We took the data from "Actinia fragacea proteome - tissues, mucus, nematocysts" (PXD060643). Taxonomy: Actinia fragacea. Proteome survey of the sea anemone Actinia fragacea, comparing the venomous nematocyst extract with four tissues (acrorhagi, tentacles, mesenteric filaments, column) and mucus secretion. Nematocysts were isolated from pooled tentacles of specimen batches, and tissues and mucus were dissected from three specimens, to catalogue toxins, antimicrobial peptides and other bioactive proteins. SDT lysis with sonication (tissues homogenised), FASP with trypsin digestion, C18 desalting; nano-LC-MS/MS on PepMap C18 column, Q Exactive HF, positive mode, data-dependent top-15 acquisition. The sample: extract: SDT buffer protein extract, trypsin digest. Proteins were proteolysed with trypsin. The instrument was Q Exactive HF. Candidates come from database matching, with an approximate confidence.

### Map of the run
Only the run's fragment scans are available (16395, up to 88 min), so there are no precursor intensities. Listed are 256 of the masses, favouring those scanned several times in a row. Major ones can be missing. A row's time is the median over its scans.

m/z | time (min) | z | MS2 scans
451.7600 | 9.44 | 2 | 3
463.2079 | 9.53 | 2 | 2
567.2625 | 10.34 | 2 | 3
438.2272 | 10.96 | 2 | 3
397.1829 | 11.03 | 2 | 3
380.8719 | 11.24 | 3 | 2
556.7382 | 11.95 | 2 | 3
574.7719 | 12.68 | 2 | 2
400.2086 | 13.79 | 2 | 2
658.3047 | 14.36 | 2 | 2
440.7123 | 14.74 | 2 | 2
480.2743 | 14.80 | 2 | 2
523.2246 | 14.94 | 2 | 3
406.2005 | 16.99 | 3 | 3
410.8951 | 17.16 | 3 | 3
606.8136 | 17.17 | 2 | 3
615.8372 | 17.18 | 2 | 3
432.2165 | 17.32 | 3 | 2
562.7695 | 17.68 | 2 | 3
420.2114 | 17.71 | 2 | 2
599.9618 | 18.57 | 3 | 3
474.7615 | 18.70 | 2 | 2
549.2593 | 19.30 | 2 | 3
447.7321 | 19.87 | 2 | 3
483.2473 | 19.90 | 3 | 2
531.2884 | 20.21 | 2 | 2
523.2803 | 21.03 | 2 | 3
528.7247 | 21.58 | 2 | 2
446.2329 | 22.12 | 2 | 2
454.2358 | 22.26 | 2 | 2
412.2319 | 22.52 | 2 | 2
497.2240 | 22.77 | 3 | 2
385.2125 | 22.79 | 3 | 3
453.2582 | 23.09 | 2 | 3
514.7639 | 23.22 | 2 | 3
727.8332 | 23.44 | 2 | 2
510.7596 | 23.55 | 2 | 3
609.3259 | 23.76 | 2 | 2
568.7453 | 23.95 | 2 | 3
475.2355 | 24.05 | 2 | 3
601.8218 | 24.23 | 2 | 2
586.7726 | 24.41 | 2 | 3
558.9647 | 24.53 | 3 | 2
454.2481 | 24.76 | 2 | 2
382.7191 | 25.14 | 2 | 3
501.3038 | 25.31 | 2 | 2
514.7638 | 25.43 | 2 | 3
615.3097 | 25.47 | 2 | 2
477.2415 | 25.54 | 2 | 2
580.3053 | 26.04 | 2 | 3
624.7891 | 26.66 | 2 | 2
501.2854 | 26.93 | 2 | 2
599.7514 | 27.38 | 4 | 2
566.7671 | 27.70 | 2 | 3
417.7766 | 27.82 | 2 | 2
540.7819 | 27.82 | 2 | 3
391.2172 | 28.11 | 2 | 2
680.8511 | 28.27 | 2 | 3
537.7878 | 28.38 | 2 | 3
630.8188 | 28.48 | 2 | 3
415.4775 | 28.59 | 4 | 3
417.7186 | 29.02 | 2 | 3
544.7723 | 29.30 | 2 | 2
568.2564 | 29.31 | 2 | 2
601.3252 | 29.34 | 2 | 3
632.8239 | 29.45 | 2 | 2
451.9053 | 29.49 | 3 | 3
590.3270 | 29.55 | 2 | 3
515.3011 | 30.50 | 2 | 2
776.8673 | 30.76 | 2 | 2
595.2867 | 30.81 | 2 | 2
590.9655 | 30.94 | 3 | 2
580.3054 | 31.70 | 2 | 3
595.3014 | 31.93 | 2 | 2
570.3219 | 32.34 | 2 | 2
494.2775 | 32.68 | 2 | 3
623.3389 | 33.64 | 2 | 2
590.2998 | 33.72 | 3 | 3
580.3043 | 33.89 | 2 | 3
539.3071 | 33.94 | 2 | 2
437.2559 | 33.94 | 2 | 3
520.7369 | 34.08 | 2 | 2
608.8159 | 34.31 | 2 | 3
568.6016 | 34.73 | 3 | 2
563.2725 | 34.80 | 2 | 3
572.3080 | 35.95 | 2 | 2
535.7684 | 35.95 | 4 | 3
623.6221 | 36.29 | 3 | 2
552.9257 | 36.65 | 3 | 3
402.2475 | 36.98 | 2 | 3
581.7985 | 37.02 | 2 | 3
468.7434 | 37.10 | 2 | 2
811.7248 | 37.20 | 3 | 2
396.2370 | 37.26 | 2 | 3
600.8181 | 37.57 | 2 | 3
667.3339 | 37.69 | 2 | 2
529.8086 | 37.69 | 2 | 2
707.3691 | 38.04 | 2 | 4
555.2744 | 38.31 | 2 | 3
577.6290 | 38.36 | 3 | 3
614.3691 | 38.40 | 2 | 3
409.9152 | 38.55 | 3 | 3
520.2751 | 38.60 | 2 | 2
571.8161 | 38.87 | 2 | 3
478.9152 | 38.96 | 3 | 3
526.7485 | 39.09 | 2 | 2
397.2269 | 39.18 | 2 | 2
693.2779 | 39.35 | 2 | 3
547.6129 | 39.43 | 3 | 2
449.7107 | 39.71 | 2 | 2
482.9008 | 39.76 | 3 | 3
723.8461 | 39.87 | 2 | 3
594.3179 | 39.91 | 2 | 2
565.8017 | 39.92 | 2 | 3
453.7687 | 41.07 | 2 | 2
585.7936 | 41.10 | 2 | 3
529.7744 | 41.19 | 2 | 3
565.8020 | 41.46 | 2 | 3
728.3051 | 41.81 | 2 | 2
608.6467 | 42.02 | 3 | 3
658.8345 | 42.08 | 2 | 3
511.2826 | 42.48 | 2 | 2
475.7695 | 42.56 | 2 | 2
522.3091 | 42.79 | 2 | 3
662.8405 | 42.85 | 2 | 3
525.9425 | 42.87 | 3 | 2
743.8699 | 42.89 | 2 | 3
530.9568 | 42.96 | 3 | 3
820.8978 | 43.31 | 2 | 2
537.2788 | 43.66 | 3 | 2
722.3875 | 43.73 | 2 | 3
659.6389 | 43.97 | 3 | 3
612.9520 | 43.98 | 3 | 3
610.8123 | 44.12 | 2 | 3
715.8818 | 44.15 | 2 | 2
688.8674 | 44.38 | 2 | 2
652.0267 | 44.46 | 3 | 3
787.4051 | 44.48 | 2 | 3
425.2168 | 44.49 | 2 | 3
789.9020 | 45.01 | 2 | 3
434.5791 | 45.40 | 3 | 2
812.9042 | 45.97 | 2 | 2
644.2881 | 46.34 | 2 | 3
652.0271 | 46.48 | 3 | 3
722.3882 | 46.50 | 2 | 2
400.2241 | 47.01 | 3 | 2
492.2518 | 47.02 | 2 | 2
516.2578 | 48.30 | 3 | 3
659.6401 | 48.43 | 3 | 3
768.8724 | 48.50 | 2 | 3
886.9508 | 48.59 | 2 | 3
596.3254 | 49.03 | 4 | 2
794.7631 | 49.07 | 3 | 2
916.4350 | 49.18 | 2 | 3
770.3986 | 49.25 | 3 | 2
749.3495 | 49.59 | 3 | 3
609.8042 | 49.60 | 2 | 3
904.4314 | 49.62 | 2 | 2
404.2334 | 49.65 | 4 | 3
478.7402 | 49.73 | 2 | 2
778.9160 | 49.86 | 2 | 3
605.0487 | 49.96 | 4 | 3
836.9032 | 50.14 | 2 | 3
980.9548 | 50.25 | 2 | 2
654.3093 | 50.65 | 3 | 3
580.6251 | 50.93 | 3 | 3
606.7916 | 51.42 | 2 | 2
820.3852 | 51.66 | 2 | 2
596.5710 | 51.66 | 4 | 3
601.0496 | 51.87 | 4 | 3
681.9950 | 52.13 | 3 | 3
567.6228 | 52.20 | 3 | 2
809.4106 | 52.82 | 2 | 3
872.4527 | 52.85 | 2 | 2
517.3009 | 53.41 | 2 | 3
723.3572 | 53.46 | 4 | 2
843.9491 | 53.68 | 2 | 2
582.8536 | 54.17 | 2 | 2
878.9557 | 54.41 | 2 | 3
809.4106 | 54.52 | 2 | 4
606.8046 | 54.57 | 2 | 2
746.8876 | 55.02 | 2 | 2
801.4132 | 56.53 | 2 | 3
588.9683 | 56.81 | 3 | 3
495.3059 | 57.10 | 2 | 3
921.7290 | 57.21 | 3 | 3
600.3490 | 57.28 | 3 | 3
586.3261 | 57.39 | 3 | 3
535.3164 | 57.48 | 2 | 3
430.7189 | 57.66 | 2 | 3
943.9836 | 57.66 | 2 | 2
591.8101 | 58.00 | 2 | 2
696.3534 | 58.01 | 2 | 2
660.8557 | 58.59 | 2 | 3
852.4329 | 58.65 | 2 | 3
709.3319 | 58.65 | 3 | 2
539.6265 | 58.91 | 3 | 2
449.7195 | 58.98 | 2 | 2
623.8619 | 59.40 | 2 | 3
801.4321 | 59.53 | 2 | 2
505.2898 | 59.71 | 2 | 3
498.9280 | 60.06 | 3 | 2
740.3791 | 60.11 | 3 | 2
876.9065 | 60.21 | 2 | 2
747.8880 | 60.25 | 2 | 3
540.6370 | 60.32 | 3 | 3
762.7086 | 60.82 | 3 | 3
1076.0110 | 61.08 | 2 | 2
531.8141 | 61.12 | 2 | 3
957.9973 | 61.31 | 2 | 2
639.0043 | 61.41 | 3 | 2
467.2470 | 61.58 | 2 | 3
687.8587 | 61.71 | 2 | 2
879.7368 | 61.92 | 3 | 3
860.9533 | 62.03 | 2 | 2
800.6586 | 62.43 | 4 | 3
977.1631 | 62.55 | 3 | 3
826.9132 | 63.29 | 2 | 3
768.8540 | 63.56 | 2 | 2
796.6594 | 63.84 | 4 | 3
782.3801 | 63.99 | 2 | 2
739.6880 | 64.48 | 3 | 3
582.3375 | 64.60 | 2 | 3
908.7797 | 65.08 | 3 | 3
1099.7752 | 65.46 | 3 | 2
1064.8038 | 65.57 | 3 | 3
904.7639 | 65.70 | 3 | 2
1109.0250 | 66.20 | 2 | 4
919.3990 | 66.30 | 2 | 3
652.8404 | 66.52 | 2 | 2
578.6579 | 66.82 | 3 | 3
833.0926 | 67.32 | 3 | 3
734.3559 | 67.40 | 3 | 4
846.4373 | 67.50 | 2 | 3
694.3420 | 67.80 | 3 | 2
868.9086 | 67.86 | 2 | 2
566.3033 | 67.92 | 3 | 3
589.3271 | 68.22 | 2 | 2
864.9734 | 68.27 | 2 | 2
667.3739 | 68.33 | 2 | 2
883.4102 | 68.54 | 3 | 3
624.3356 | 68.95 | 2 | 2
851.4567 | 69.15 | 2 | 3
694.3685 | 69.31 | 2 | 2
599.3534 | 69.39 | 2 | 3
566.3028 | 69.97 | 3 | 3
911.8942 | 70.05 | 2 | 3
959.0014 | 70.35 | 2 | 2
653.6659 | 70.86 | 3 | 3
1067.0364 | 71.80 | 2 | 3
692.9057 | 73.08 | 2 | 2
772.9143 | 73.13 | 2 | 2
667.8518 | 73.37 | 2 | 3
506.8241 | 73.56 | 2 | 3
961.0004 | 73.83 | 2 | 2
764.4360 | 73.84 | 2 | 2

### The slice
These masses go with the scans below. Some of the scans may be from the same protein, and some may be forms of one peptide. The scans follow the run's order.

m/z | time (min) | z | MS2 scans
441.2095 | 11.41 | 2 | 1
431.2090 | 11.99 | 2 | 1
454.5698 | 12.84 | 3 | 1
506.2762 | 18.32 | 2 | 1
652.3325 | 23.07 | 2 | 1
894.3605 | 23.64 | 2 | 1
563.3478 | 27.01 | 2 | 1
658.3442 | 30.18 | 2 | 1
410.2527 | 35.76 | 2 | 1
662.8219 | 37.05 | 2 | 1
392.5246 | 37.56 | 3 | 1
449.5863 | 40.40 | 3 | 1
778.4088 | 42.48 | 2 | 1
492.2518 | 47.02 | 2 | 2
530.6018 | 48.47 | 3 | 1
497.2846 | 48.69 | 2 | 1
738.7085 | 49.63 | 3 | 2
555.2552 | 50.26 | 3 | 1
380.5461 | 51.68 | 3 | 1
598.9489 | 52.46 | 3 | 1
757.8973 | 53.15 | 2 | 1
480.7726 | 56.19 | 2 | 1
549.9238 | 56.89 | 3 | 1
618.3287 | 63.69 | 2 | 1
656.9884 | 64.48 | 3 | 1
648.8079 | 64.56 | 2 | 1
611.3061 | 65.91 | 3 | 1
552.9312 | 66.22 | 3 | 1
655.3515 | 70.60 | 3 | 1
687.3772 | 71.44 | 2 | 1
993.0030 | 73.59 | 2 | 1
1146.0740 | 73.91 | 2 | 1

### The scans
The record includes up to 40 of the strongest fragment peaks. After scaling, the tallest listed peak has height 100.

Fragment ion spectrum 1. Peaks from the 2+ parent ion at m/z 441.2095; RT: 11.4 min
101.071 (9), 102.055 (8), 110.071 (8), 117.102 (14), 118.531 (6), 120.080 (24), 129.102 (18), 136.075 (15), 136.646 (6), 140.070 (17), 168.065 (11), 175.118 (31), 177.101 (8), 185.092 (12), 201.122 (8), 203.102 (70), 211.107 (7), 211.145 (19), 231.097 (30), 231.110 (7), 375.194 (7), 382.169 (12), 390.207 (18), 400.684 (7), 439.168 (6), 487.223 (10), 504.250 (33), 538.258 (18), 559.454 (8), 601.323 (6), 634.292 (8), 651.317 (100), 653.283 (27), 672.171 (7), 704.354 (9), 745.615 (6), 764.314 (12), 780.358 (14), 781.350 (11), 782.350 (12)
Match: TEFNTNR
Posterior probability: 99%
Source protein: EGF and laminin G domain-containing protein-like (LOC116295432, A0A6P8HRT5, Actinia tenebrosa)
Marked peaks: 651.317 = y5; 203.102 = a2; 504.250 = y4; 175.118 = y1; 231.097 = b2; 120.080 = Imm-F; 390.207 = y3; 780.358 = y6; 382.169 = y6-NH3++; 487.223 = y4-NH3; 102.055 = Imm-E; 634.292 = y5-NH3

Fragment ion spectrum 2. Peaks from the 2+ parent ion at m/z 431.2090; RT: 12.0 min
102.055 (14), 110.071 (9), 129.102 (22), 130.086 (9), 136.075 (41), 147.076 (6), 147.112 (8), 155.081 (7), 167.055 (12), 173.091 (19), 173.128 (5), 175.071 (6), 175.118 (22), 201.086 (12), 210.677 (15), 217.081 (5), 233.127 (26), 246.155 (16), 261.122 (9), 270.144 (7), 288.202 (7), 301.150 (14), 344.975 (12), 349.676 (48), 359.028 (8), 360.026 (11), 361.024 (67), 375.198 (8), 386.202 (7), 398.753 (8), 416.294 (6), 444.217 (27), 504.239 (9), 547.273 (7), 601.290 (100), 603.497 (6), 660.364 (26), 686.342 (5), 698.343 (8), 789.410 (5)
Match: YPPEEAR
Posterior probability: 99%
Source protein: EGF and laminin G domain-containing protein-like (LOC116295432, A0A6P8HRT5, Actinia tenebrosa)
Marked peaks: 601.290 = y5; 349.676 = y6++; 136.075 = Imm-Y; 233.127 = a2; 175.118 = y1; 173.091 = int EA-CO; 246.155 = y2; 102.055 = Imm-E; 301.150 = y5++; 201.086 = int EA; 504.239 = y4; 261.122 = b2; 698.343 = y6; 375.198 = y3

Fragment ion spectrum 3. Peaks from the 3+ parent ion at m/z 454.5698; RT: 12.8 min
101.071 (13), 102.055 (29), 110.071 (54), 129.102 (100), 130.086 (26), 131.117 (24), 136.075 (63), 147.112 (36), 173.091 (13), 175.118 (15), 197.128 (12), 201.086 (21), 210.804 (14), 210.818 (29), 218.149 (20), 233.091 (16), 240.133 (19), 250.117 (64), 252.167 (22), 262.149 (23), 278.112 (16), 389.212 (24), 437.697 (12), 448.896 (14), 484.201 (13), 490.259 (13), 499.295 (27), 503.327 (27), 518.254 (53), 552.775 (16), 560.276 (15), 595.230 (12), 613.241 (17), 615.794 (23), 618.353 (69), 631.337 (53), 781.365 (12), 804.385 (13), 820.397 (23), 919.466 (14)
Match: LQAEVTEKDEAK picked at isotope +1
Posterior probability: 85%
Could also be: none of these (15%)
Source protein: Early endosome antigen 1-like (LOC116305142, A0A6P8IUA8, Actinia tenebrosa)
Marked peaks: 129.102 = y1-H2O; 147.112 = y1; 102.055 = Imm-E; 130.086 = y1-NH3; 615.794 = y11-NH3++; 820.397 = y7; 218.149 = y2; 560.276 = y10++; 919.466 = y8; 101.071 = Imm-Q

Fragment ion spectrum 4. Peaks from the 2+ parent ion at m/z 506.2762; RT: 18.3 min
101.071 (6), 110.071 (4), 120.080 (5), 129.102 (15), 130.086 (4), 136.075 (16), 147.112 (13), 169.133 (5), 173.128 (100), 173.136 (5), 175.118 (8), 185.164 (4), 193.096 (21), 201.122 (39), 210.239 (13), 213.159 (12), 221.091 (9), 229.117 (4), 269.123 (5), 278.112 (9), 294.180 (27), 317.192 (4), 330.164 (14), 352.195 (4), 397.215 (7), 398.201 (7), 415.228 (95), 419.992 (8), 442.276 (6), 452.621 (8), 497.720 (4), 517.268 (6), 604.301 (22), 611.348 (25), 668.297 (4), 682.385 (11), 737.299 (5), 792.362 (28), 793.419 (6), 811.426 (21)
Match: TVEAPVPGNK
Posterior probability: 99%
Source protein: Far upstream element-binding protein 3-like isoform X1 (LOC116290080, A0A6P8H924, Actinia tenebrosa)
Marked peaks: 173.128 = a2; 415.228 = y4; 201.122 = b2; 294.180 = int PVP; 611.348 = y6; 811.426 = y8; 129.102 = y1-H2O; 330.164 = b3; 147.112 = y1; 682.385 = y7; 397.215 = y8-H2O++; 398.201 = y4-NH3; 793.419 = y8-H2O; 269.123 = int PGN; 229.117 = int VE; 130.086 = y1-NH3

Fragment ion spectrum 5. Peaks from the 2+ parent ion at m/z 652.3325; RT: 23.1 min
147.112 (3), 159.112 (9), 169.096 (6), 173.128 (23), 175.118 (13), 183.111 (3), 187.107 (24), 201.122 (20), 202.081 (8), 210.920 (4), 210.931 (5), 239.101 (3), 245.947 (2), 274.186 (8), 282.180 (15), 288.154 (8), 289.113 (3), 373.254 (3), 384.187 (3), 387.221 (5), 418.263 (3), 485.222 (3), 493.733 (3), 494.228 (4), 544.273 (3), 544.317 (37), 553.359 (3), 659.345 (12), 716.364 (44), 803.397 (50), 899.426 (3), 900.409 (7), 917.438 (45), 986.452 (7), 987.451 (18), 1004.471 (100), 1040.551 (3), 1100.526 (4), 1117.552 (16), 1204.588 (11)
Match: no peptide assigned

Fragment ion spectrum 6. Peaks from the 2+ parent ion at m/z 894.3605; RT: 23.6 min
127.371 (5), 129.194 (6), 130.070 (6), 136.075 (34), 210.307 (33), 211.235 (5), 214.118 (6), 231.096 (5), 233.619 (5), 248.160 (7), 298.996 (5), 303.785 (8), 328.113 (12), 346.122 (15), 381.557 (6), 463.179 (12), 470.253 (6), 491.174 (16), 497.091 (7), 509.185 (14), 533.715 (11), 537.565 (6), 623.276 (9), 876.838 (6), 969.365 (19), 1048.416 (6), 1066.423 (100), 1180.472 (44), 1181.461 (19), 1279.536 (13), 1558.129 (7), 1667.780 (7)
Match: ETDYVNPGC[Carbamidomethyl]EGSC[Carbamidomethyl]ATK
Posterior probability: 99%
Source protein: EGF and laminin G domain-containing protein-like (LOC116295432, A0A6P8HRT5, Actinia tenebrosa)
Marked peaks: 1066.423 = y10; 1180.472 = y11; 136.075 = Imm-Y; 969.365 = y9; 491.174 = b4-H2O; 346.122 = b3; 509.185 = b4; 1279.536 = y12; 328.113 = b3-H2O; 533.715 = y10++; 623.276 = y6; 248.160 = y2; 1048.416 = y10-H2O; 214.118 = int VN; 231.096 = b2

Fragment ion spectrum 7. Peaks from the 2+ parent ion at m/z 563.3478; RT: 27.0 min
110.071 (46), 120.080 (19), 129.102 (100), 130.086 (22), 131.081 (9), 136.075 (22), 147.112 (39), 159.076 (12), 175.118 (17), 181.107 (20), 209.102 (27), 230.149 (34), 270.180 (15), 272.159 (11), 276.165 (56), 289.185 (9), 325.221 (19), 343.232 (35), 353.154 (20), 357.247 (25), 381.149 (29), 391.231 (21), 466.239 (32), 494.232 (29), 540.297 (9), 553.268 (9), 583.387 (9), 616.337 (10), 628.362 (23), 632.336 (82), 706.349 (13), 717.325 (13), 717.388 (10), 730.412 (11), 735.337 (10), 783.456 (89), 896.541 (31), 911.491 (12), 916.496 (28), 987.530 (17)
Match: TKLPTVEPIK
Posterior probability: 90%
Source protein: EGF and laminin G domain-containing protein-like (LOC116295432, A0A6P8HRT5, Actinia tenebrosa)
Marked peaks: 129.102 = y1-H2O; 783.456 = y7; 147.112 = y1; 343.232 = b3; 230.149 = b2; 896.541 = y8; 357.247 = y3; 130.086 = y1-NH3; 325.221 = b3-H2O

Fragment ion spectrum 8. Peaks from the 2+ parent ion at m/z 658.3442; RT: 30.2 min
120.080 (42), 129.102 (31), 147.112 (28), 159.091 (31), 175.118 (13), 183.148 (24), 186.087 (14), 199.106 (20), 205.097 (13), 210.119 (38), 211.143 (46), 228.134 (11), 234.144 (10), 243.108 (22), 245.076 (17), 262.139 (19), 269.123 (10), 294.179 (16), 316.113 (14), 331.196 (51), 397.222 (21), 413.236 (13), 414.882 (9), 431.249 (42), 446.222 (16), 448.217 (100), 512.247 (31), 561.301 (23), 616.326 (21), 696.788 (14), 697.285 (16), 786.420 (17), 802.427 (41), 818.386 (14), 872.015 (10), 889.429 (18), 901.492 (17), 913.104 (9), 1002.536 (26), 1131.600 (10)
Match: ANGATVSVGIDPSK
Posterior probability: 99%
Source protein: 60S ribosomal protein L26-like (LOC116287113, A0A6P8H2F9, Actinia tenebrosa)
Marked peaks: 331.196 = y3; 802.427 = y8; 129.102 = y1-H2O; 147.112 = y1; 1002.536 = y10; 243.108 = b3; 616.326 = y6; 901.492 = y9; 446.222 = y4; 186.087 = b2; 234.144 = y2

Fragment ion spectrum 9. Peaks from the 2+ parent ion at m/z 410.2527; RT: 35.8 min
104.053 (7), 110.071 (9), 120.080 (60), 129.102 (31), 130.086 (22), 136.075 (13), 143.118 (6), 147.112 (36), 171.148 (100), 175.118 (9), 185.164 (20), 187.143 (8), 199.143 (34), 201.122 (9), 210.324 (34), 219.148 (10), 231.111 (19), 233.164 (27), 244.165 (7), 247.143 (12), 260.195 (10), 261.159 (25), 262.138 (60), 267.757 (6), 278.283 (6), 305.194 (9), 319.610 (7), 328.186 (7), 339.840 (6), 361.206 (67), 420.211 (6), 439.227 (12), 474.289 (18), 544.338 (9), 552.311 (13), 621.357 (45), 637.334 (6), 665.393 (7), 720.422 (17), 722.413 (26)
Match: VVFIVDK
Posterior probability: 99%
Source protein: RNA helicase (LOC116289777, A0A6P8HAF5, Actinia tenebrosa)
Marked peaks: 171.148 = a2; 361.206 = y3; 262.138 = y2; 120.080 = Imm-F; 621.357 = y5; 147.112 = y1; 199.143 = b2; 129.102 = y1-H2O; 233.164 = int FI-CO; 261.159 = int FI; 130.086 = y1-NH3; 474.289 = y4; 720.422 = y6; 247.143 = int VF; 219.148 = int VF-CO; 328.186 = int IVD

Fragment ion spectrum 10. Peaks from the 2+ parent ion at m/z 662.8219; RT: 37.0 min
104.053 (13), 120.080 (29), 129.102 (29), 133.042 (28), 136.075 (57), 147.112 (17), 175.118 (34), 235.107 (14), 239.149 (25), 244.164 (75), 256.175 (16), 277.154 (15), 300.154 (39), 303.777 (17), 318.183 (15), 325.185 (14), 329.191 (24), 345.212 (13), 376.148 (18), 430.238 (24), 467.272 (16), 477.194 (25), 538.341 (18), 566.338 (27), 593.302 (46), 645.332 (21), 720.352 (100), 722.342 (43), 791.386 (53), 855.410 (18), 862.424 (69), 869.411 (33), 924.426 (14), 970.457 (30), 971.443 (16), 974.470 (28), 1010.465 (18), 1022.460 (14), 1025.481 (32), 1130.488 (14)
Match: ADLYAAPYDTPK
Posterior probability: 99%
Source protein: LOW QUALITY PROTEIN: uncharacterized protein LOC116304999 (LOC116304999, A0A6P8IXM8, Actinia tenebrosa)
Marked peaks: 720.352 = y6; 244.164 = y2; 862.424 = y8; 136.075 = Imm-Y; 791.386 = y7; 300.154 = b3; 1025.481 = y9; 129.102 = y1-H2O; 477.194 = int PYDT; 376.148 = int PYD; 147.112 = y1; 345.212 = y3

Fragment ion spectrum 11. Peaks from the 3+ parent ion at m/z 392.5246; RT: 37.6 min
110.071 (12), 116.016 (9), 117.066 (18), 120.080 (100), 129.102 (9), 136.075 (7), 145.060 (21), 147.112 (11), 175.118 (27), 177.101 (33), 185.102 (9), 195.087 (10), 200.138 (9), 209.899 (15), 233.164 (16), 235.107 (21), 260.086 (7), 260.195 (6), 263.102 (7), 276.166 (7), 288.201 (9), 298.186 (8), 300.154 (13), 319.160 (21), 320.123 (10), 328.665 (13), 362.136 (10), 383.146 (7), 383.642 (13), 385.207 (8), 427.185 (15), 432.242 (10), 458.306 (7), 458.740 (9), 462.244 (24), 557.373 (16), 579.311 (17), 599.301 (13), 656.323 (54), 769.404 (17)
Match: SGDFLGHWTR
Posterior probability: 99%
Source protein: Enoyl-CoA hydratase, mitochondrial (LOC116298439, A0A6P8IBE5, Actinia tenebrosa)
Marked peaks: 120.080 = Imm-F; 656.323 = y5; 175.118 = y1; 462.244 = y3; 235.107 = int DF-CO; 145.060 = b2; 117.066 = a2; 769.404 = y6; 300.154 = y4++; 599.301 = y4; 328.665 = y5++; 110.071 = Imm-H; 320.123 = int GDF; 195.087 = int GH; 458.740 = y7++; 385.207 = y6++; 260.086 = b3; 276.166 = y2; 263.102 = int DF

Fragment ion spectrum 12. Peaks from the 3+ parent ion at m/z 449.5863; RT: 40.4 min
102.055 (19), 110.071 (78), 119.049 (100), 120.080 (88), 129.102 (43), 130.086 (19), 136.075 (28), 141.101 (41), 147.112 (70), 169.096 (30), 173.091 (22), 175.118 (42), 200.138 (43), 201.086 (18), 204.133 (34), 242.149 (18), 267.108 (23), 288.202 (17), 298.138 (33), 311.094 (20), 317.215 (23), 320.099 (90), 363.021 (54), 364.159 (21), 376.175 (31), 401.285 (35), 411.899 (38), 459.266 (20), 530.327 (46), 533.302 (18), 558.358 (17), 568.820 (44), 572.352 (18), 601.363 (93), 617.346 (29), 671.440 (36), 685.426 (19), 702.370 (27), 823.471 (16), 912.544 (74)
Match: APEHPTIAEILR
Posterior probability: 99%
Source protein: Splicing factor 3A subunit 1 (LOC116294800, A0A6P8HPL6, Actinia tenebrosa)
Marked peaks: 601.363 = y5; 110.071 = Imm-H; 912.544 = y8; 530.327 = y4; 175.118 = y1; 141.101 = a2; 401.285 = y3; 298.138 = b3; 169.096 = b2; 364.159 = int PEH; 102.055 = Imm-E; 288.202 = y2

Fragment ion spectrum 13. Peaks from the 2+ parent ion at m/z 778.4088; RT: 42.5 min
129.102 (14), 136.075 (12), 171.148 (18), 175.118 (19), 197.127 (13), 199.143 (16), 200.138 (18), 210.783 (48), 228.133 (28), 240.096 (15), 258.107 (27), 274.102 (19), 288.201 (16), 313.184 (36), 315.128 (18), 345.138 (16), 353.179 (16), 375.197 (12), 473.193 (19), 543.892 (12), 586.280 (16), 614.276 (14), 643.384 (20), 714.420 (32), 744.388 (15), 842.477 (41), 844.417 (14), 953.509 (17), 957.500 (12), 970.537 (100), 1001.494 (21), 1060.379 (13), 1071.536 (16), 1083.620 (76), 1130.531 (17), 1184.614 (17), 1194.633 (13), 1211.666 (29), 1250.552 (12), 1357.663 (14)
Match: GTDAQIQQAQNLIR
Posterior probability: 90%
Source protein: Far upstream element-binding protein 3-like isoform X1 (LOC116290080, A0A6P8H924, Actinia tenebrosa)
Marked peaks: 970.537 = y8; 1083.620 = y9; 842.477 = y7; 313.184 = int AQI; 714.420 = y6; 1211.666 = y10; 228.133 = int NL; 643.384 = y5; 473.193 = b5; 175.118 = y1; 274.102 = b3; 315.128 = int DAQ; 200.138 = int NL-CO; 953.509 = y8-NH3; 288.201 = y2; 586.280 = b6; 345.138 = b4

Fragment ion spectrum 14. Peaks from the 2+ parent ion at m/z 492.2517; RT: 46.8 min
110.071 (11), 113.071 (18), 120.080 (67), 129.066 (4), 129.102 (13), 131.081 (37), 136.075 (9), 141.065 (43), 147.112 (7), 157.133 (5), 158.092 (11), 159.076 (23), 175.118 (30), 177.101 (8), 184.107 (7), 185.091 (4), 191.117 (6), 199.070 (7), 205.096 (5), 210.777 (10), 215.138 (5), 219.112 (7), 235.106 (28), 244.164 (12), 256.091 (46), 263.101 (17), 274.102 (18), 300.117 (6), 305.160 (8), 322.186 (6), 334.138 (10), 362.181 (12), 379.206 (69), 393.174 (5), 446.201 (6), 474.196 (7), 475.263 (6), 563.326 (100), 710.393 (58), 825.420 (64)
Match: GTDFAIGFR
Posterior probability: 99%
Source protein: EGF and laminin G domain-containing protein-like (LOC116295432, A0A6P8HRT5, Actinia tenebrosa)
Marked peaks: 563.326 = y5; 379.206 = y3; 120.080 = Imm-F; 825.420 = y7; 710.393 = y6; 256.091 = b3-H2O; 141.065 = b2-H2O; 131.081 = a2; 175.118 = y1; 235.106 = int DF-CO; 159.076 = b2; 274.102 = b3; 263.101 = int DF; 362.181 = y3-NH3; 158.092 = y1-NH3; 334.138 = int DFA; 305.160 = y2-NH3; 177.101 = int GF-CO; 219.112 = int FA; 474.196 = b5-H2O; 322.186 = y2; 475.263 = y4-NH3; 191.117 = int FA-CO; 205.096 = int GF

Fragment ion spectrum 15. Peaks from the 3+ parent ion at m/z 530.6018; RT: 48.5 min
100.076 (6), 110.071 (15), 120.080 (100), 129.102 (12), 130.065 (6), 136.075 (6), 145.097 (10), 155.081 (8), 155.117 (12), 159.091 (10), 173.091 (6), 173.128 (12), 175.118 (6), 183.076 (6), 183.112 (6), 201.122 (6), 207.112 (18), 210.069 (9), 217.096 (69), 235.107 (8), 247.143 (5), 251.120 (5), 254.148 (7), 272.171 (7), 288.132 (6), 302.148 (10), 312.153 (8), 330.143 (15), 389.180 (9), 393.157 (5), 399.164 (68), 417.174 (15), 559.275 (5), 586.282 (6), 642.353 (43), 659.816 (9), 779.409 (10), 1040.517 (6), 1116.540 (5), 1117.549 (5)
Match: ATVFMNFHPELQR
Posterior probability: 99%
Source protein: Guanylate-binding protein 2-like (LOC116308679, A0A6P8JF70, Actinia tenebrosa)
Marked peaks: 120.080 = Imm-F; 642.353 = y5; 110.071 = Imm-H; 145.097 = a2; 779.409 = y6; 659.816 = y10++; 155.081 = b2-H2O; 254.148 = b3-H2O; 586.282 = y9++; 175.118 = y1; 173.091 = b2; 1040.517 = y8; 393.157 = int FMN

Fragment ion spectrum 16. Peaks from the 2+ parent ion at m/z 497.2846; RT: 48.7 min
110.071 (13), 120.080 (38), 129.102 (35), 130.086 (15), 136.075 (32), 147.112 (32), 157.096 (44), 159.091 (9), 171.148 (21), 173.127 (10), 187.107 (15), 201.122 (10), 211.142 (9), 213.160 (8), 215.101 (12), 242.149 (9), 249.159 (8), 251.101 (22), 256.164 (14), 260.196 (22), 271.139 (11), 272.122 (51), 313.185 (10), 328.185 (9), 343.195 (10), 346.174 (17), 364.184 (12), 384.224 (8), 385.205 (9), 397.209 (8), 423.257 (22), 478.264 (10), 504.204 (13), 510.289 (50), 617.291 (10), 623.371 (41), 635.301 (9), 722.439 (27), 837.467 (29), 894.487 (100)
Match: VGDIIYVSK
Posterior probability: 99%
Source protein: RING-type E3 ubiquitin transferase (LOC116286887, A0A6P8GYP5, Actinia tenebrosa)
Marked peaks: 894.487 = y8; 272.122 = b3; 157.096 = b2; 129.102 = a2; 147.112 = y1; 136.075 = Imm-Y; 837.467 = y7; 722.439 = y6; 130.086 = y1-NH3; 187.107 = int VS; 478.264 = y4-H2O; 385.205 = b4

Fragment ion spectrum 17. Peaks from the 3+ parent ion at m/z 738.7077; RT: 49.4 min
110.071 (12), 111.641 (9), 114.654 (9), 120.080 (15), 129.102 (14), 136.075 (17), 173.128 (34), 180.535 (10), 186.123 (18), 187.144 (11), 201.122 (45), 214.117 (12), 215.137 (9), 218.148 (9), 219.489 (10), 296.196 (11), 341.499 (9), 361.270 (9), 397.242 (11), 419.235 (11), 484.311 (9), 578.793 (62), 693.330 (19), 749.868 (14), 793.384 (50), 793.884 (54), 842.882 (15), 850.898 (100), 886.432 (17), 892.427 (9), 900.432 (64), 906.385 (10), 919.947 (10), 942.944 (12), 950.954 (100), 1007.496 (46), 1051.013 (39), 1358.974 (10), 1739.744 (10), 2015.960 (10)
Match: ISITVDSINDNRPPGSEFPR
Posterior probability: 99%
Source protein: EGF and laminin G domain-containing protein-like (LOC116295432, A0A6P8HRT5, Actinia tenebrosa)
Marked peaks: 950.954 = y17++; 850.898 = y15++; 900.432 = y16++; 578.793 = y10++; 793.884 = y14++ isotope; 793.384 = y14++; 1007.496 = y18++; 201.122 = b2; 1051.013 = y19++; 173.128 = a2; 693.330 = y12++; 886.432 = y8; 120.080 = Imm-F; 749.868 = y13++; 397.242 = b4-H2O; 419.235 = y3; 187.144 = int IT-CO; 296.196 = b3-H2O; 215.137 = int IT

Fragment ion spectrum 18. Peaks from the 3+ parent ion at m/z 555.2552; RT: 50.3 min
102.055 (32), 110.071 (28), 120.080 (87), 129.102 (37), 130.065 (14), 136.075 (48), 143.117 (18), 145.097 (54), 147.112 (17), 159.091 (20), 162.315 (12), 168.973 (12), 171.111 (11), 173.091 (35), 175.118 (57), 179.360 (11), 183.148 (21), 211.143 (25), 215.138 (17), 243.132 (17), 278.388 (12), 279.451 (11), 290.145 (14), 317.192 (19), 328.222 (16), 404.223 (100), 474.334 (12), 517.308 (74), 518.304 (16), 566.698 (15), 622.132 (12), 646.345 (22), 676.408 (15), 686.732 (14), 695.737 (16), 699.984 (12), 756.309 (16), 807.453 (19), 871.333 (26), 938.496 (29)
Match: GM[Oxidation]WHDIDFEISAAR
Posterior probability: 98%
Source protein: EGF and laminin G domain-containing protein-like (LOC116295432, A0A6P8HRT5, Actinia tenebrosa)
Marked peaks: 404.223 = y4; 120.080 = Imm-F; 517.308 = y5; 175.118 = y1; 102.055 = Imm-E; 110.071 = Imm-H; 871.333 = b7; 646.345 = y6; 159.091 = Imm-W; 317.192 = y3; 243.132 = int EI; 215.138 = int EI-CO; 756.309 = b6

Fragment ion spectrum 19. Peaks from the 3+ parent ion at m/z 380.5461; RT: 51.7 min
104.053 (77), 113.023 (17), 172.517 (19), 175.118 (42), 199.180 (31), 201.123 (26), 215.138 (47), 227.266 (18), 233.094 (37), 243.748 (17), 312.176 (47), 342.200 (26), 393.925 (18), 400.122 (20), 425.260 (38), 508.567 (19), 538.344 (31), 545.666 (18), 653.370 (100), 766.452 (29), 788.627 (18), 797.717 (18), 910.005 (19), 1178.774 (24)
Match: MELIDIIHR
Posterior probability: 99%
Source protein: Arachidonate 5-lipoxygenase-like (LOC116296880, A0A6P8I827, Actinia tenebrosa)
Marked peaks: 653.370 = y5; 104.053 = Imm-M; 312.176 = y2; 175.118 = y1; 425.260 = y3; 233.094 = a2; 538.344 = y4; 766.452 = y6; 342.200 = int LID

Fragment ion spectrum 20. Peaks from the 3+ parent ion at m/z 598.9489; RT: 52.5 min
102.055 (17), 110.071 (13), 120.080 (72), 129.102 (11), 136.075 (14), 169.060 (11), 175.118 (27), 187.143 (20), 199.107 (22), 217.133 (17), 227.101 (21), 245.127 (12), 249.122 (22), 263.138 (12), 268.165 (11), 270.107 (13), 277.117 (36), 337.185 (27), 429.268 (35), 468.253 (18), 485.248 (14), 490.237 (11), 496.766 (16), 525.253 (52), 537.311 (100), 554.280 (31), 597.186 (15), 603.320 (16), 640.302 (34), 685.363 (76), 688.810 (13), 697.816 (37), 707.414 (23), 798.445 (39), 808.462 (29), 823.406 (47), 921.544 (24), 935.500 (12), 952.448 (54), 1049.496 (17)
Match: EGTLDGDN[Deamidated]GHISLYFR
Posterior probability: 99%
Source protein: EGF and laminin G domain-containing protein-like (LOC116295432, A0A6P8HRT5, Actinia tenebrosa)
Marked peaks: 685.363 = y5; 120.080 = Imm-F; 798.445 = y6; 697.816 = y12++; 640.302 = y11++; 554.280 = y9++; 175.118 = y1; 468.253 = y7++; 102.055 = a1; 496.766 = y8++; 485.248 = y3; 136.075 = Imm-Y; 688.810 = y12-H2O++; 270.107 = b3-H2O; 110.071 = Imm-H; 935.500 = y7; 169.060 = b2-H2O

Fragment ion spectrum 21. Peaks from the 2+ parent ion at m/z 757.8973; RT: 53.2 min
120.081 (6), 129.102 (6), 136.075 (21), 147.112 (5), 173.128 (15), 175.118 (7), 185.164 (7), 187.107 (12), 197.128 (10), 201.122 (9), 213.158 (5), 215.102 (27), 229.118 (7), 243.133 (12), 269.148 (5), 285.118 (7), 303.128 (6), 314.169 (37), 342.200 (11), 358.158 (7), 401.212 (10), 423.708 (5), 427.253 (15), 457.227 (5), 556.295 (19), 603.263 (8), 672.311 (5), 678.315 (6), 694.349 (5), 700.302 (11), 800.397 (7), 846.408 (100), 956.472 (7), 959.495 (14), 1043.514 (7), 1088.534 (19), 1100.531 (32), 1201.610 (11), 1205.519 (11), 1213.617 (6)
Match: DVVLEIPAGC[Carbamidomethyl]SNIK
Posterior probability: 99%
Source protein: Guanylate-binding protein 2-like (LOC116308679, A0A6P8JF70, Actinia tenebrosa)
Marked peaks: 846.408 = y8; 314.169 = b3; 215.102 = b2; 1088.534 = y10; 556.295 = b5; 427.253 = b4; 959.495 = y9; 243.133 = int LE; 187.107 = a2; 1201.610 = y11; 342.200 = int VLE; 185.164 = int VL-CO; 129.102 = y1-H2O; 678.315 = y6; 213.158 = int VL; 147.112 = y1; 423.708 = y8++

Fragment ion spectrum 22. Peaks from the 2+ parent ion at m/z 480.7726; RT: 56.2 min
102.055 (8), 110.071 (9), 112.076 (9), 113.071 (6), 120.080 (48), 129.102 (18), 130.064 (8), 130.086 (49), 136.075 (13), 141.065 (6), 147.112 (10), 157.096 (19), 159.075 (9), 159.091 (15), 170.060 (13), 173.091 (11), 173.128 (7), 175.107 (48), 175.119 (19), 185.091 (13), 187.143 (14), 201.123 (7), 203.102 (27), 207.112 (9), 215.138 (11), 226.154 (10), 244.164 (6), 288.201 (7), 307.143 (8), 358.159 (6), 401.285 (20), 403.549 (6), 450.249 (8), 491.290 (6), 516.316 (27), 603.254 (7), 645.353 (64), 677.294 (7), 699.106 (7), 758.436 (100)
Match: TTLEDLLR
Posterior probability: 99%
Source protein: Ropporin-1-like protein (LOC116307209, A0A6P8J159, Actinia tenebrosa)
Marked peaks: 758.436 = y6; 645.353 = y5; 175.107 = a2; 203.102 = b2; 516.316 = y4; 401.285 = y3; 175.119 = y1; 187.143 = int TL-CO; 185.091 = b2-H2O; 215.138 = int TL; 102.055 = Imm-E; 288.201 = y2; 358.159 = int LED

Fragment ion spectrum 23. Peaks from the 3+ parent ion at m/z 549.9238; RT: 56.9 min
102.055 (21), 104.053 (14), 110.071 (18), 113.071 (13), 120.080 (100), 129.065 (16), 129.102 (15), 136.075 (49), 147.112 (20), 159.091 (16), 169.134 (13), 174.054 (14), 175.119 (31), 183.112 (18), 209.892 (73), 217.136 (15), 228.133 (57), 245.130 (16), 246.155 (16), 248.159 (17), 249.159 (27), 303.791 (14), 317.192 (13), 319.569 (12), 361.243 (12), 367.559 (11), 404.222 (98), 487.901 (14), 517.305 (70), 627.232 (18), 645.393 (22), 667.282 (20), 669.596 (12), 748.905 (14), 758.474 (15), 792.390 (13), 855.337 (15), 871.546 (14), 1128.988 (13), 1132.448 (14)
Compared with scan 18, this peptide measures about 15.99 Da lighter. Recurring here: scan 18's y1, y3, y4 and y5. Shifted by that mass: scan 18's b7 to 855.337.
Match: GMWHDIDFEISAAR
Posterior probability: 99%
Source protein: EGF and laminin G domain-containing protein-like (LOC116295432, A0A6P8HRT5, Actinia tenebrosa)
Marked peaks: 120.080 = Imm-F; 404.222 = y4; 517.305 = y5; 175.119 = y1; 102.055 = Imm-E; 110.071 = Imm-H; 627.232 = b5; 246.155 = y2; 159.091 = Imm-W; 855.337 = b7; 104.053 = Imm-M; 317.192 = y3

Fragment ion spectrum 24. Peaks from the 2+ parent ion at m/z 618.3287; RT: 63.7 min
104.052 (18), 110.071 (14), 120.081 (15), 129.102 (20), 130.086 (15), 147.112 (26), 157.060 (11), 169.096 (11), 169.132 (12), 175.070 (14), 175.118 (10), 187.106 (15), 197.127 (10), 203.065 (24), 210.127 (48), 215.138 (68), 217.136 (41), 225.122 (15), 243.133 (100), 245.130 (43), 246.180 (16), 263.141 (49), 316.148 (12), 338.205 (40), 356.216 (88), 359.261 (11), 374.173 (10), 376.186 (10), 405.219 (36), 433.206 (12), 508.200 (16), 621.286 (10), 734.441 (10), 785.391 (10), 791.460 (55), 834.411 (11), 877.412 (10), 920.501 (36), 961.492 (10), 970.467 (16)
Match: SDLEGLDFIVK
Posterior probability: 99%
Source protein: Guanylate-binding protein 2-like (LOC116308679, A0A6P8JF70, Actinia tenebrosa)
Marked peaks: 791.460 = y7; 920.501 = y8; 147.112 = y1; 203.065 = b2; 129.102 = y1-H2O; 246.180 = y2; 120.081 = Imm-F; 130.086 = y1-NH3; 175.070 = a2; 433.206 = int GLDF; 316.148 = b3; 359.261 = y3; 376.186 = int LDF; 734.441 = y6

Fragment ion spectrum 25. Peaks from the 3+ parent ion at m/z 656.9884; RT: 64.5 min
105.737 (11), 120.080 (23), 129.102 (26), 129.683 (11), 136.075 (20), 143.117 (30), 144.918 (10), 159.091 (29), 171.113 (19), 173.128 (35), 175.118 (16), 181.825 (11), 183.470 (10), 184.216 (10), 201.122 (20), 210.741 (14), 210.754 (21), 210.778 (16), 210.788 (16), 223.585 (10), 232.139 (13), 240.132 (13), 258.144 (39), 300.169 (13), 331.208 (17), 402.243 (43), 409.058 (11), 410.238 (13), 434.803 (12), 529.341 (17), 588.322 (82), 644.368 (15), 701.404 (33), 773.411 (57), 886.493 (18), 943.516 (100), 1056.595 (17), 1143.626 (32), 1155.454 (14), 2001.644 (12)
Match: SKEDLSGYDC[Carbamidomethyl]LLWAVGR
Posterior probability: 90%
Source protein: Glutathione reductase (LOC116289952, A0A6P8HCF5, Actinia tenebrosa)
Marked peaks: 588.322 = y5; 402.243 = y4; 258.144 = int LSG; 701.404 = y6; 159.091 = Imm-W; 136.075 = Imm-Y; 331.208 = y3; 175.118 = y1; 1155.454 = b10; 232.139 = y2; 240.132 = int LSG-H2O

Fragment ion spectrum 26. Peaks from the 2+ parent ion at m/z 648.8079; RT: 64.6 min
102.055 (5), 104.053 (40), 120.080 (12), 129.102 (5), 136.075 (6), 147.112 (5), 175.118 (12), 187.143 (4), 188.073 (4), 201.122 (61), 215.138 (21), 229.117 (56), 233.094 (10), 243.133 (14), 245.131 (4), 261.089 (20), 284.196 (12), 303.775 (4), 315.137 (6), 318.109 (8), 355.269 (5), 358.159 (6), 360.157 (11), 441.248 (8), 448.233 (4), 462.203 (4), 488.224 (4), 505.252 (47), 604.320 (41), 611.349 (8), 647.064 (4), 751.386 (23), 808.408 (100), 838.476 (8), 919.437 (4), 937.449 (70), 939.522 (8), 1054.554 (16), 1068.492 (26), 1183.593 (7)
Match: DLMEGFVGC[Carbamidomethyl]IR
Posterior probability: 99%
Source protein: EGF and laminin G domain-containing protein-like (LOC116295432, A0A6P8HRT5, Actinia tenebrosa)
Marked peaks: 808.408 = y7; 937.449 = y8; 201.122 = a2; 229.117 = b2; 505.252 = y4; 604.320 = y5; 104.053 = Imm-M; 1068.492 = y9; 751.386 = y6; 261.089 = int ME; 120.080 = Imm-F; 175.118 = y1; 360.157 = b3; 233.094 = int ME-CO; 318.109 = int MEG; 102.055 = Imm-E; 448.233 = y3; 488.224 = y4-NH3; 919.437 = y8-H2O; 245.131 = int LM

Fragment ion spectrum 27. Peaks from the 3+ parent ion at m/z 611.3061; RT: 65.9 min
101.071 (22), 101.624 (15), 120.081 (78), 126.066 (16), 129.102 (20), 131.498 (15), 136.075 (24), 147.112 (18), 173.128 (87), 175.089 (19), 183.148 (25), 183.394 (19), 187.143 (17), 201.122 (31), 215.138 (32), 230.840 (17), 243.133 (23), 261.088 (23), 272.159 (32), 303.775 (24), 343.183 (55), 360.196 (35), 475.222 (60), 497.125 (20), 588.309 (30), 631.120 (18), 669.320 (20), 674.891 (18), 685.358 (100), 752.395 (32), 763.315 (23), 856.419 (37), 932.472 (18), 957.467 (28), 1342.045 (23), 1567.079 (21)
Match: SLAMEMVLTGNPIDANR
Posterior probability: 99%
Source protein: Enoyl-CoA hydratase, mitochondrial (LOC116298439, A0A6P8IBE5, Actinia tenebrosa)
Marked peaks: 685.358 = y6; 173.128 = a2; 475.222 = y4; 343.183 = y6++; 856.419 = y8; 360.196 = y3; 215.138 = int LT; 272.159 = b3; 201.122 = b2; 588.309 = y5; 957.467 = y9; 261.088 = int ME; 187.143 = int LT-CO

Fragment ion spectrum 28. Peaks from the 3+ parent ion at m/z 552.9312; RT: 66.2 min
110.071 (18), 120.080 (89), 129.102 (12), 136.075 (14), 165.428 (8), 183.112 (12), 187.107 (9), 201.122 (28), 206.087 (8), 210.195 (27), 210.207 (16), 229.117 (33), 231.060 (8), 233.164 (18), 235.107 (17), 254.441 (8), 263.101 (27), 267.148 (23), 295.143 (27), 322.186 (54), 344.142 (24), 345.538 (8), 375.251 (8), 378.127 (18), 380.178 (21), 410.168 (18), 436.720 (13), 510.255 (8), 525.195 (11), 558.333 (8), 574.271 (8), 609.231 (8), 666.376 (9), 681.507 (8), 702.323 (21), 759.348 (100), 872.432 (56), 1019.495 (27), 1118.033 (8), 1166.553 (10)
Match: LDDFFFIGGAHDFR
Posterior probability: 99%
Source protein: EGF and laminin G domain-containing protein-like (LOC116295432, A0A6P8HRT5, Actinia tenebrosa)
Marked peaks: 759.348 = y7; 120.080 = Imm-F; 872.432 = y8; 322.186 = y2; 229.117 = b2; 201.122 = a2; 1019.495 = y9; 263.101 = int DF; 295.143 = int FF; 344.142 = b3; 267.148 = int FF-CO; 380.178 = y7++; 702.323 = y6; 410.168 = int DFF; 110.071 = Imm-H; 378.127 = int DDF; 235.107 = int DF-CO; 436.720 = y8++; 525.195 = int DDFF; 1166.553 = y10; 510.255 = y9++; 574.271 = y4; 231.060 = int DD

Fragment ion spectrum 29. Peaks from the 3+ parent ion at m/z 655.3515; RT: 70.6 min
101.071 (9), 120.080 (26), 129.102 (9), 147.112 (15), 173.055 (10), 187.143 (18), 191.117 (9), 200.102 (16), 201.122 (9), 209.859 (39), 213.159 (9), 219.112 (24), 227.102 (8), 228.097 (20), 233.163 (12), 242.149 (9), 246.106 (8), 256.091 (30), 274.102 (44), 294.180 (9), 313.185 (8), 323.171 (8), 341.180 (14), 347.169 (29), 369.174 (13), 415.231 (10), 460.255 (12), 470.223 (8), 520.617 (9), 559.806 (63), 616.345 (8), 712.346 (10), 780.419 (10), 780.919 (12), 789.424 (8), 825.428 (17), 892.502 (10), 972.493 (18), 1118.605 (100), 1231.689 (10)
Match: DGTIQAFIPEDKLELFK
Posterior probability: 99%
Source protein: Uncharacterized protein LOC116306027 (LOC116306027, A0A6P8J2N0, Actinia tenebrosa)
Marked peaks: 1118.605 = y9; 559.806 = y9++; 274.102 = b3; 256.091 = b3-H2O; 347.169 = int QAF; 120.080 = Imm-F; 219.112 = int AF; 200.102 = int QA; 147.112 = y1; 369.174 = b4-H2O; 780.919 = y13-NH3++; 460.255 = int IQAF; 173.055 = b2; 712.346 = int PEDKLE; 892.502 = y7; 1231.689 = y10; 780.419 = y13-H2O++; 242.149 = int IQ; 294.180 = y2; 129.102 = y1-H2O; 101.071 = Imm-Q; 191.117 = int AF-CO; 616.345 = y10++; 789.424 = y13++; 227.102 = int PE; 246.106 = a3; 313.185 = int IQA; 470.223 = int PEDK

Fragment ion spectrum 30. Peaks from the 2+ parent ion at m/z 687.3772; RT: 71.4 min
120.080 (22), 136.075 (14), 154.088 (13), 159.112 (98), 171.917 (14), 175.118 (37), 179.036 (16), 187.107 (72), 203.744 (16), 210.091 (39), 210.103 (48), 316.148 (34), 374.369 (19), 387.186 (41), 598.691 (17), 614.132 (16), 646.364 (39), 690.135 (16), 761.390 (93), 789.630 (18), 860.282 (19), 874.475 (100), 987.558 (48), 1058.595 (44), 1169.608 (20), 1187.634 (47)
Match: SVEALLDQVMIR
Posterior probability: 99%
Source protein: small monomeric GTPase (LOC116290993, A0A6P8HC22, Actinia tenebrosa)
Marked peaks: 874.475 = y7; 159.112 = a2; 761.390 = y6; 187.107 = b2; 987.558 = y8; 1187.634 = y10; 1058.595 = y9; 387.186 = b4; 646.364 = y5; 175.118 = y1; 316.148 = b3

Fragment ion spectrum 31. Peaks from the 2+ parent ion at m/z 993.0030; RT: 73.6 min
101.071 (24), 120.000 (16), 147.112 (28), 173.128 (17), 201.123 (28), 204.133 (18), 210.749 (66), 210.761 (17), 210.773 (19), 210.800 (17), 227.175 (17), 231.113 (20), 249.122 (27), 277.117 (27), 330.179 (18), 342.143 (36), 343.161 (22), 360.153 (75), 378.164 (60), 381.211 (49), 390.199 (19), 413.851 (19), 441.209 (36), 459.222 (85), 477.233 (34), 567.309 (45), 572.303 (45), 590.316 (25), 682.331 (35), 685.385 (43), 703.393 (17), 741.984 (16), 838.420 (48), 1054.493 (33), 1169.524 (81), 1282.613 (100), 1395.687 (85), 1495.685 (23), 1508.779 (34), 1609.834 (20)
Match: no confident match

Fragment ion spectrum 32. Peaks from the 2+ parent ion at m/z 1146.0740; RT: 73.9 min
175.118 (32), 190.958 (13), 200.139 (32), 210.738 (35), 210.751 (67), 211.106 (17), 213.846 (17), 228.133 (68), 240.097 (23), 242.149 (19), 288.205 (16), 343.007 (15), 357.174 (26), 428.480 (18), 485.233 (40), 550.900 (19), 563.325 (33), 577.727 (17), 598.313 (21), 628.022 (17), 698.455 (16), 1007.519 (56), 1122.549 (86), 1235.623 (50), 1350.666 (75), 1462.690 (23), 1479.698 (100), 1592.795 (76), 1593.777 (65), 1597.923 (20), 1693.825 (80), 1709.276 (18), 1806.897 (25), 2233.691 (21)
Match: NLEQLTLEDIDSSNGVQFIR
Posterior probability: 99%
Source protein: Coronin (LOC116293970, A0A6P8HXL0, Actinia tenebrosa)
Marked peaks: 1479.698 = y13; 1122.549 = y10; 1693.825 = y15; 1592.795 = y14; 1350.666 = y12; 228.133 = b2; 1007.519 = y9; 1235.623 = y11; 485.233 = b4; 563.325 = y4; 200.139 = a2; 175.118 = y1; 357.174 = b3; 1806.897 = y16; 1462.690 = y13-NH3; 598.313 = b5; 242.149 = int QL; 211.106 = b2-NH3; 288.205 = y2

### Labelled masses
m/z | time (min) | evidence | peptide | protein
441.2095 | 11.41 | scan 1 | TEFNTNR | EGF and laminin G domain-containing protein-like (A0A6P8HRT5)
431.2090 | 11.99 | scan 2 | YPPEEAR | EGF and laminin G domain-containing protein-like (A0A6P8HRT5)
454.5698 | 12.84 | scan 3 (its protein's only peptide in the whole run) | LQAEVTEKDEAK picked at isotope +1 | Early endosome antigen 1-like (A0A6P8IUA8) (rests on one peptide)
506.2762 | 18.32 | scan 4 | TVEAPVPGNK | Far upstream element-binding protein 3-like isoform X1 (A0A6P8H924)
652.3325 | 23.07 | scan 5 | no label | -
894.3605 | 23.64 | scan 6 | ETDYVNPGC[Carbamidomethyl]EGSC[Carbamidomethyl]ATK | EGF and laminin G domain-containing protein-like (A0A6P8HRT5)
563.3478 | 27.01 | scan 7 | TKLPTVEPIK | EGF and laminin G domain-containing protein-like (A0A6P8HRT5)
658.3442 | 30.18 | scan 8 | ANGATVSVGIDPSK | 60S ribosomal protein L26-like (A0A6P8H2F9)
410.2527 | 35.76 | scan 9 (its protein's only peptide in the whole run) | VVFIVDK | RNA helicase (A0A6P8HAF5) (rests on one peptide)
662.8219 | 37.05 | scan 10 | ADLYAAPYDTPK | LOW QUALITY PROTEIN: uncharacterized protein LOC116304999 (A0A6P8IXM8)
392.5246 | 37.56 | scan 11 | SGDFLGHWTR | Enoyl-CoA hydratase, mitochondrial (A0A6P8IBE5)
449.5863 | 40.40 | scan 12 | APEHPTIAEILR | Splicing factor 3A subunit 1 (A0A6P8HPL6)
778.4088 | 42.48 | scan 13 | GTDAQIQQAQNLIR | Far upstream element-binding protein 3-like isoform X1 (A0A6P8H924)
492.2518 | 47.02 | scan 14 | GTDFAIGFR | EGF and laminin G domain-containing protein-like (A0A6P8HRT5)
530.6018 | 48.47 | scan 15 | ATVFMNFHPELQR | Guanylate-binding protein 2-like (A0A6P8JF70)
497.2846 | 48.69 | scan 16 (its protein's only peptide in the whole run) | VGDIIYVSK | RING-type E3 ubiquitin transferase (A0A6P8GYP5) (rests on one peptide)
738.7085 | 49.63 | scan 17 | ISITVDSINDNRPPGSEFPR | EGF and laminin G domain-containing protein-like (A0A6P8HRT5)
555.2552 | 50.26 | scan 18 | GM[Oxidation]WHDIDFEISAAR | EGF and laminin G domain-containing protein-like (A0A6P8HRT5)
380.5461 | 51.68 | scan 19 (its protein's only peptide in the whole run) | MELIDIIHR | Arachidonate 5-lipoxygenase-like (A0A6P8I827) (rests on one peptide)
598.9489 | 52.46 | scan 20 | EGTLDGDN[Deamidated]GHISLYFR | EGF and laminin G domain-containing protein-like (A0A6P8HRT5)
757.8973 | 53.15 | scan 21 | DVVLEIPAGC[Carbamidomethyl]SNIK | Guanylate-binding protein 2-like (A0A6P8JF70)
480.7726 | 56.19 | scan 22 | TTLEDLLR | Ropporin-1-like protein (A0A6P8J159)
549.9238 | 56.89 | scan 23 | GMWHDIDFEISAAR | EGF and laminin G domain-containing protein-like (A0A6P8HRT5)
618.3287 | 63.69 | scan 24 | SDLEGLDFIVK | Guanylate-binding protein 2-like (A0A6P8JF70)
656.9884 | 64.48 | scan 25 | SKEDLSGYDC[Carbamidomethyl]LLWAVGR | Glutathione reductase (A0A6P8HCF5)
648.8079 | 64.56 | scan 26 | DLMEGFVGC[Carbamidomethyl]IR | EGF and laminin G domain-containing protein-like (A0A6P8HRT5)
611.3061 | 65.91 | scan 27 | SLAMEMVLTGNPIDANR | Enoyl-CoA hydratase, mitochondrial (A0A6P8IBE5)
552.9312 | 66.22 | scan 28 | LDDFFFIGGAHDFR | EGF and laminin G domain-containing protein-like (A0A6P8HRT5)
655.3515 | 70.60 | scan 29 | DGTIQAFIPEDKLELFK | Uncharacterized protein LOC116306027 (A0A6P8J2N0)
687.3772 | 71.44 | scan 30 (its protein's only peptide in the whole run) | SVEALLDQVMIR | small monomeric GTPase (A0A6P8HC22) (rests on one peptide)
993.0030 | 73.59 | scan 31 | no label | -
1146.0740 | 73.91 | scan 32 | NLEQLTLEDIDSSNGVQFIR | Coronin (A0A6P8HXL0)

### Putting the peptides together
- Scans 1, 2, 6, 7, 14, 17, 18, 20, 23, 26 and 28: 10 peptides of EGF and laminin G domain-containing protein-like (LOC116295432, A0A6P8HRT5, Actinia tenebrosa). These scans cover residues 152-165, 301-334, 488-494, 658-673, 725-731, 780-790, 807-822, 880-888 and 1013-1022 of its 1158 residues.
- Scans 4 and 13: 2 peptides of Far upstream element-binding protein 3-like isoform X1 (LOC116290080, A0A6P8H924, Actinia tenebrosa). These scans cover residues 394-403 and 445-458 of its 663 residues.
- Scans 11 and 27: 2 peptides of Enoyl-CoA hydratase, mitochondrial (LOC116298439, A0A6P8IBE5, Actinia tenebrosa). These scans cover residues 117-126 and 190-206 of its 294 residues.
- Scans 15, 21 and 24: 3 peptides of Guanylate-binding protein 2-like (LOC116308679, A0A6P8JF70, Actinia tenebrosa). These scans cover residues 157-167, 202-215 and 485-497 of its 648 residues.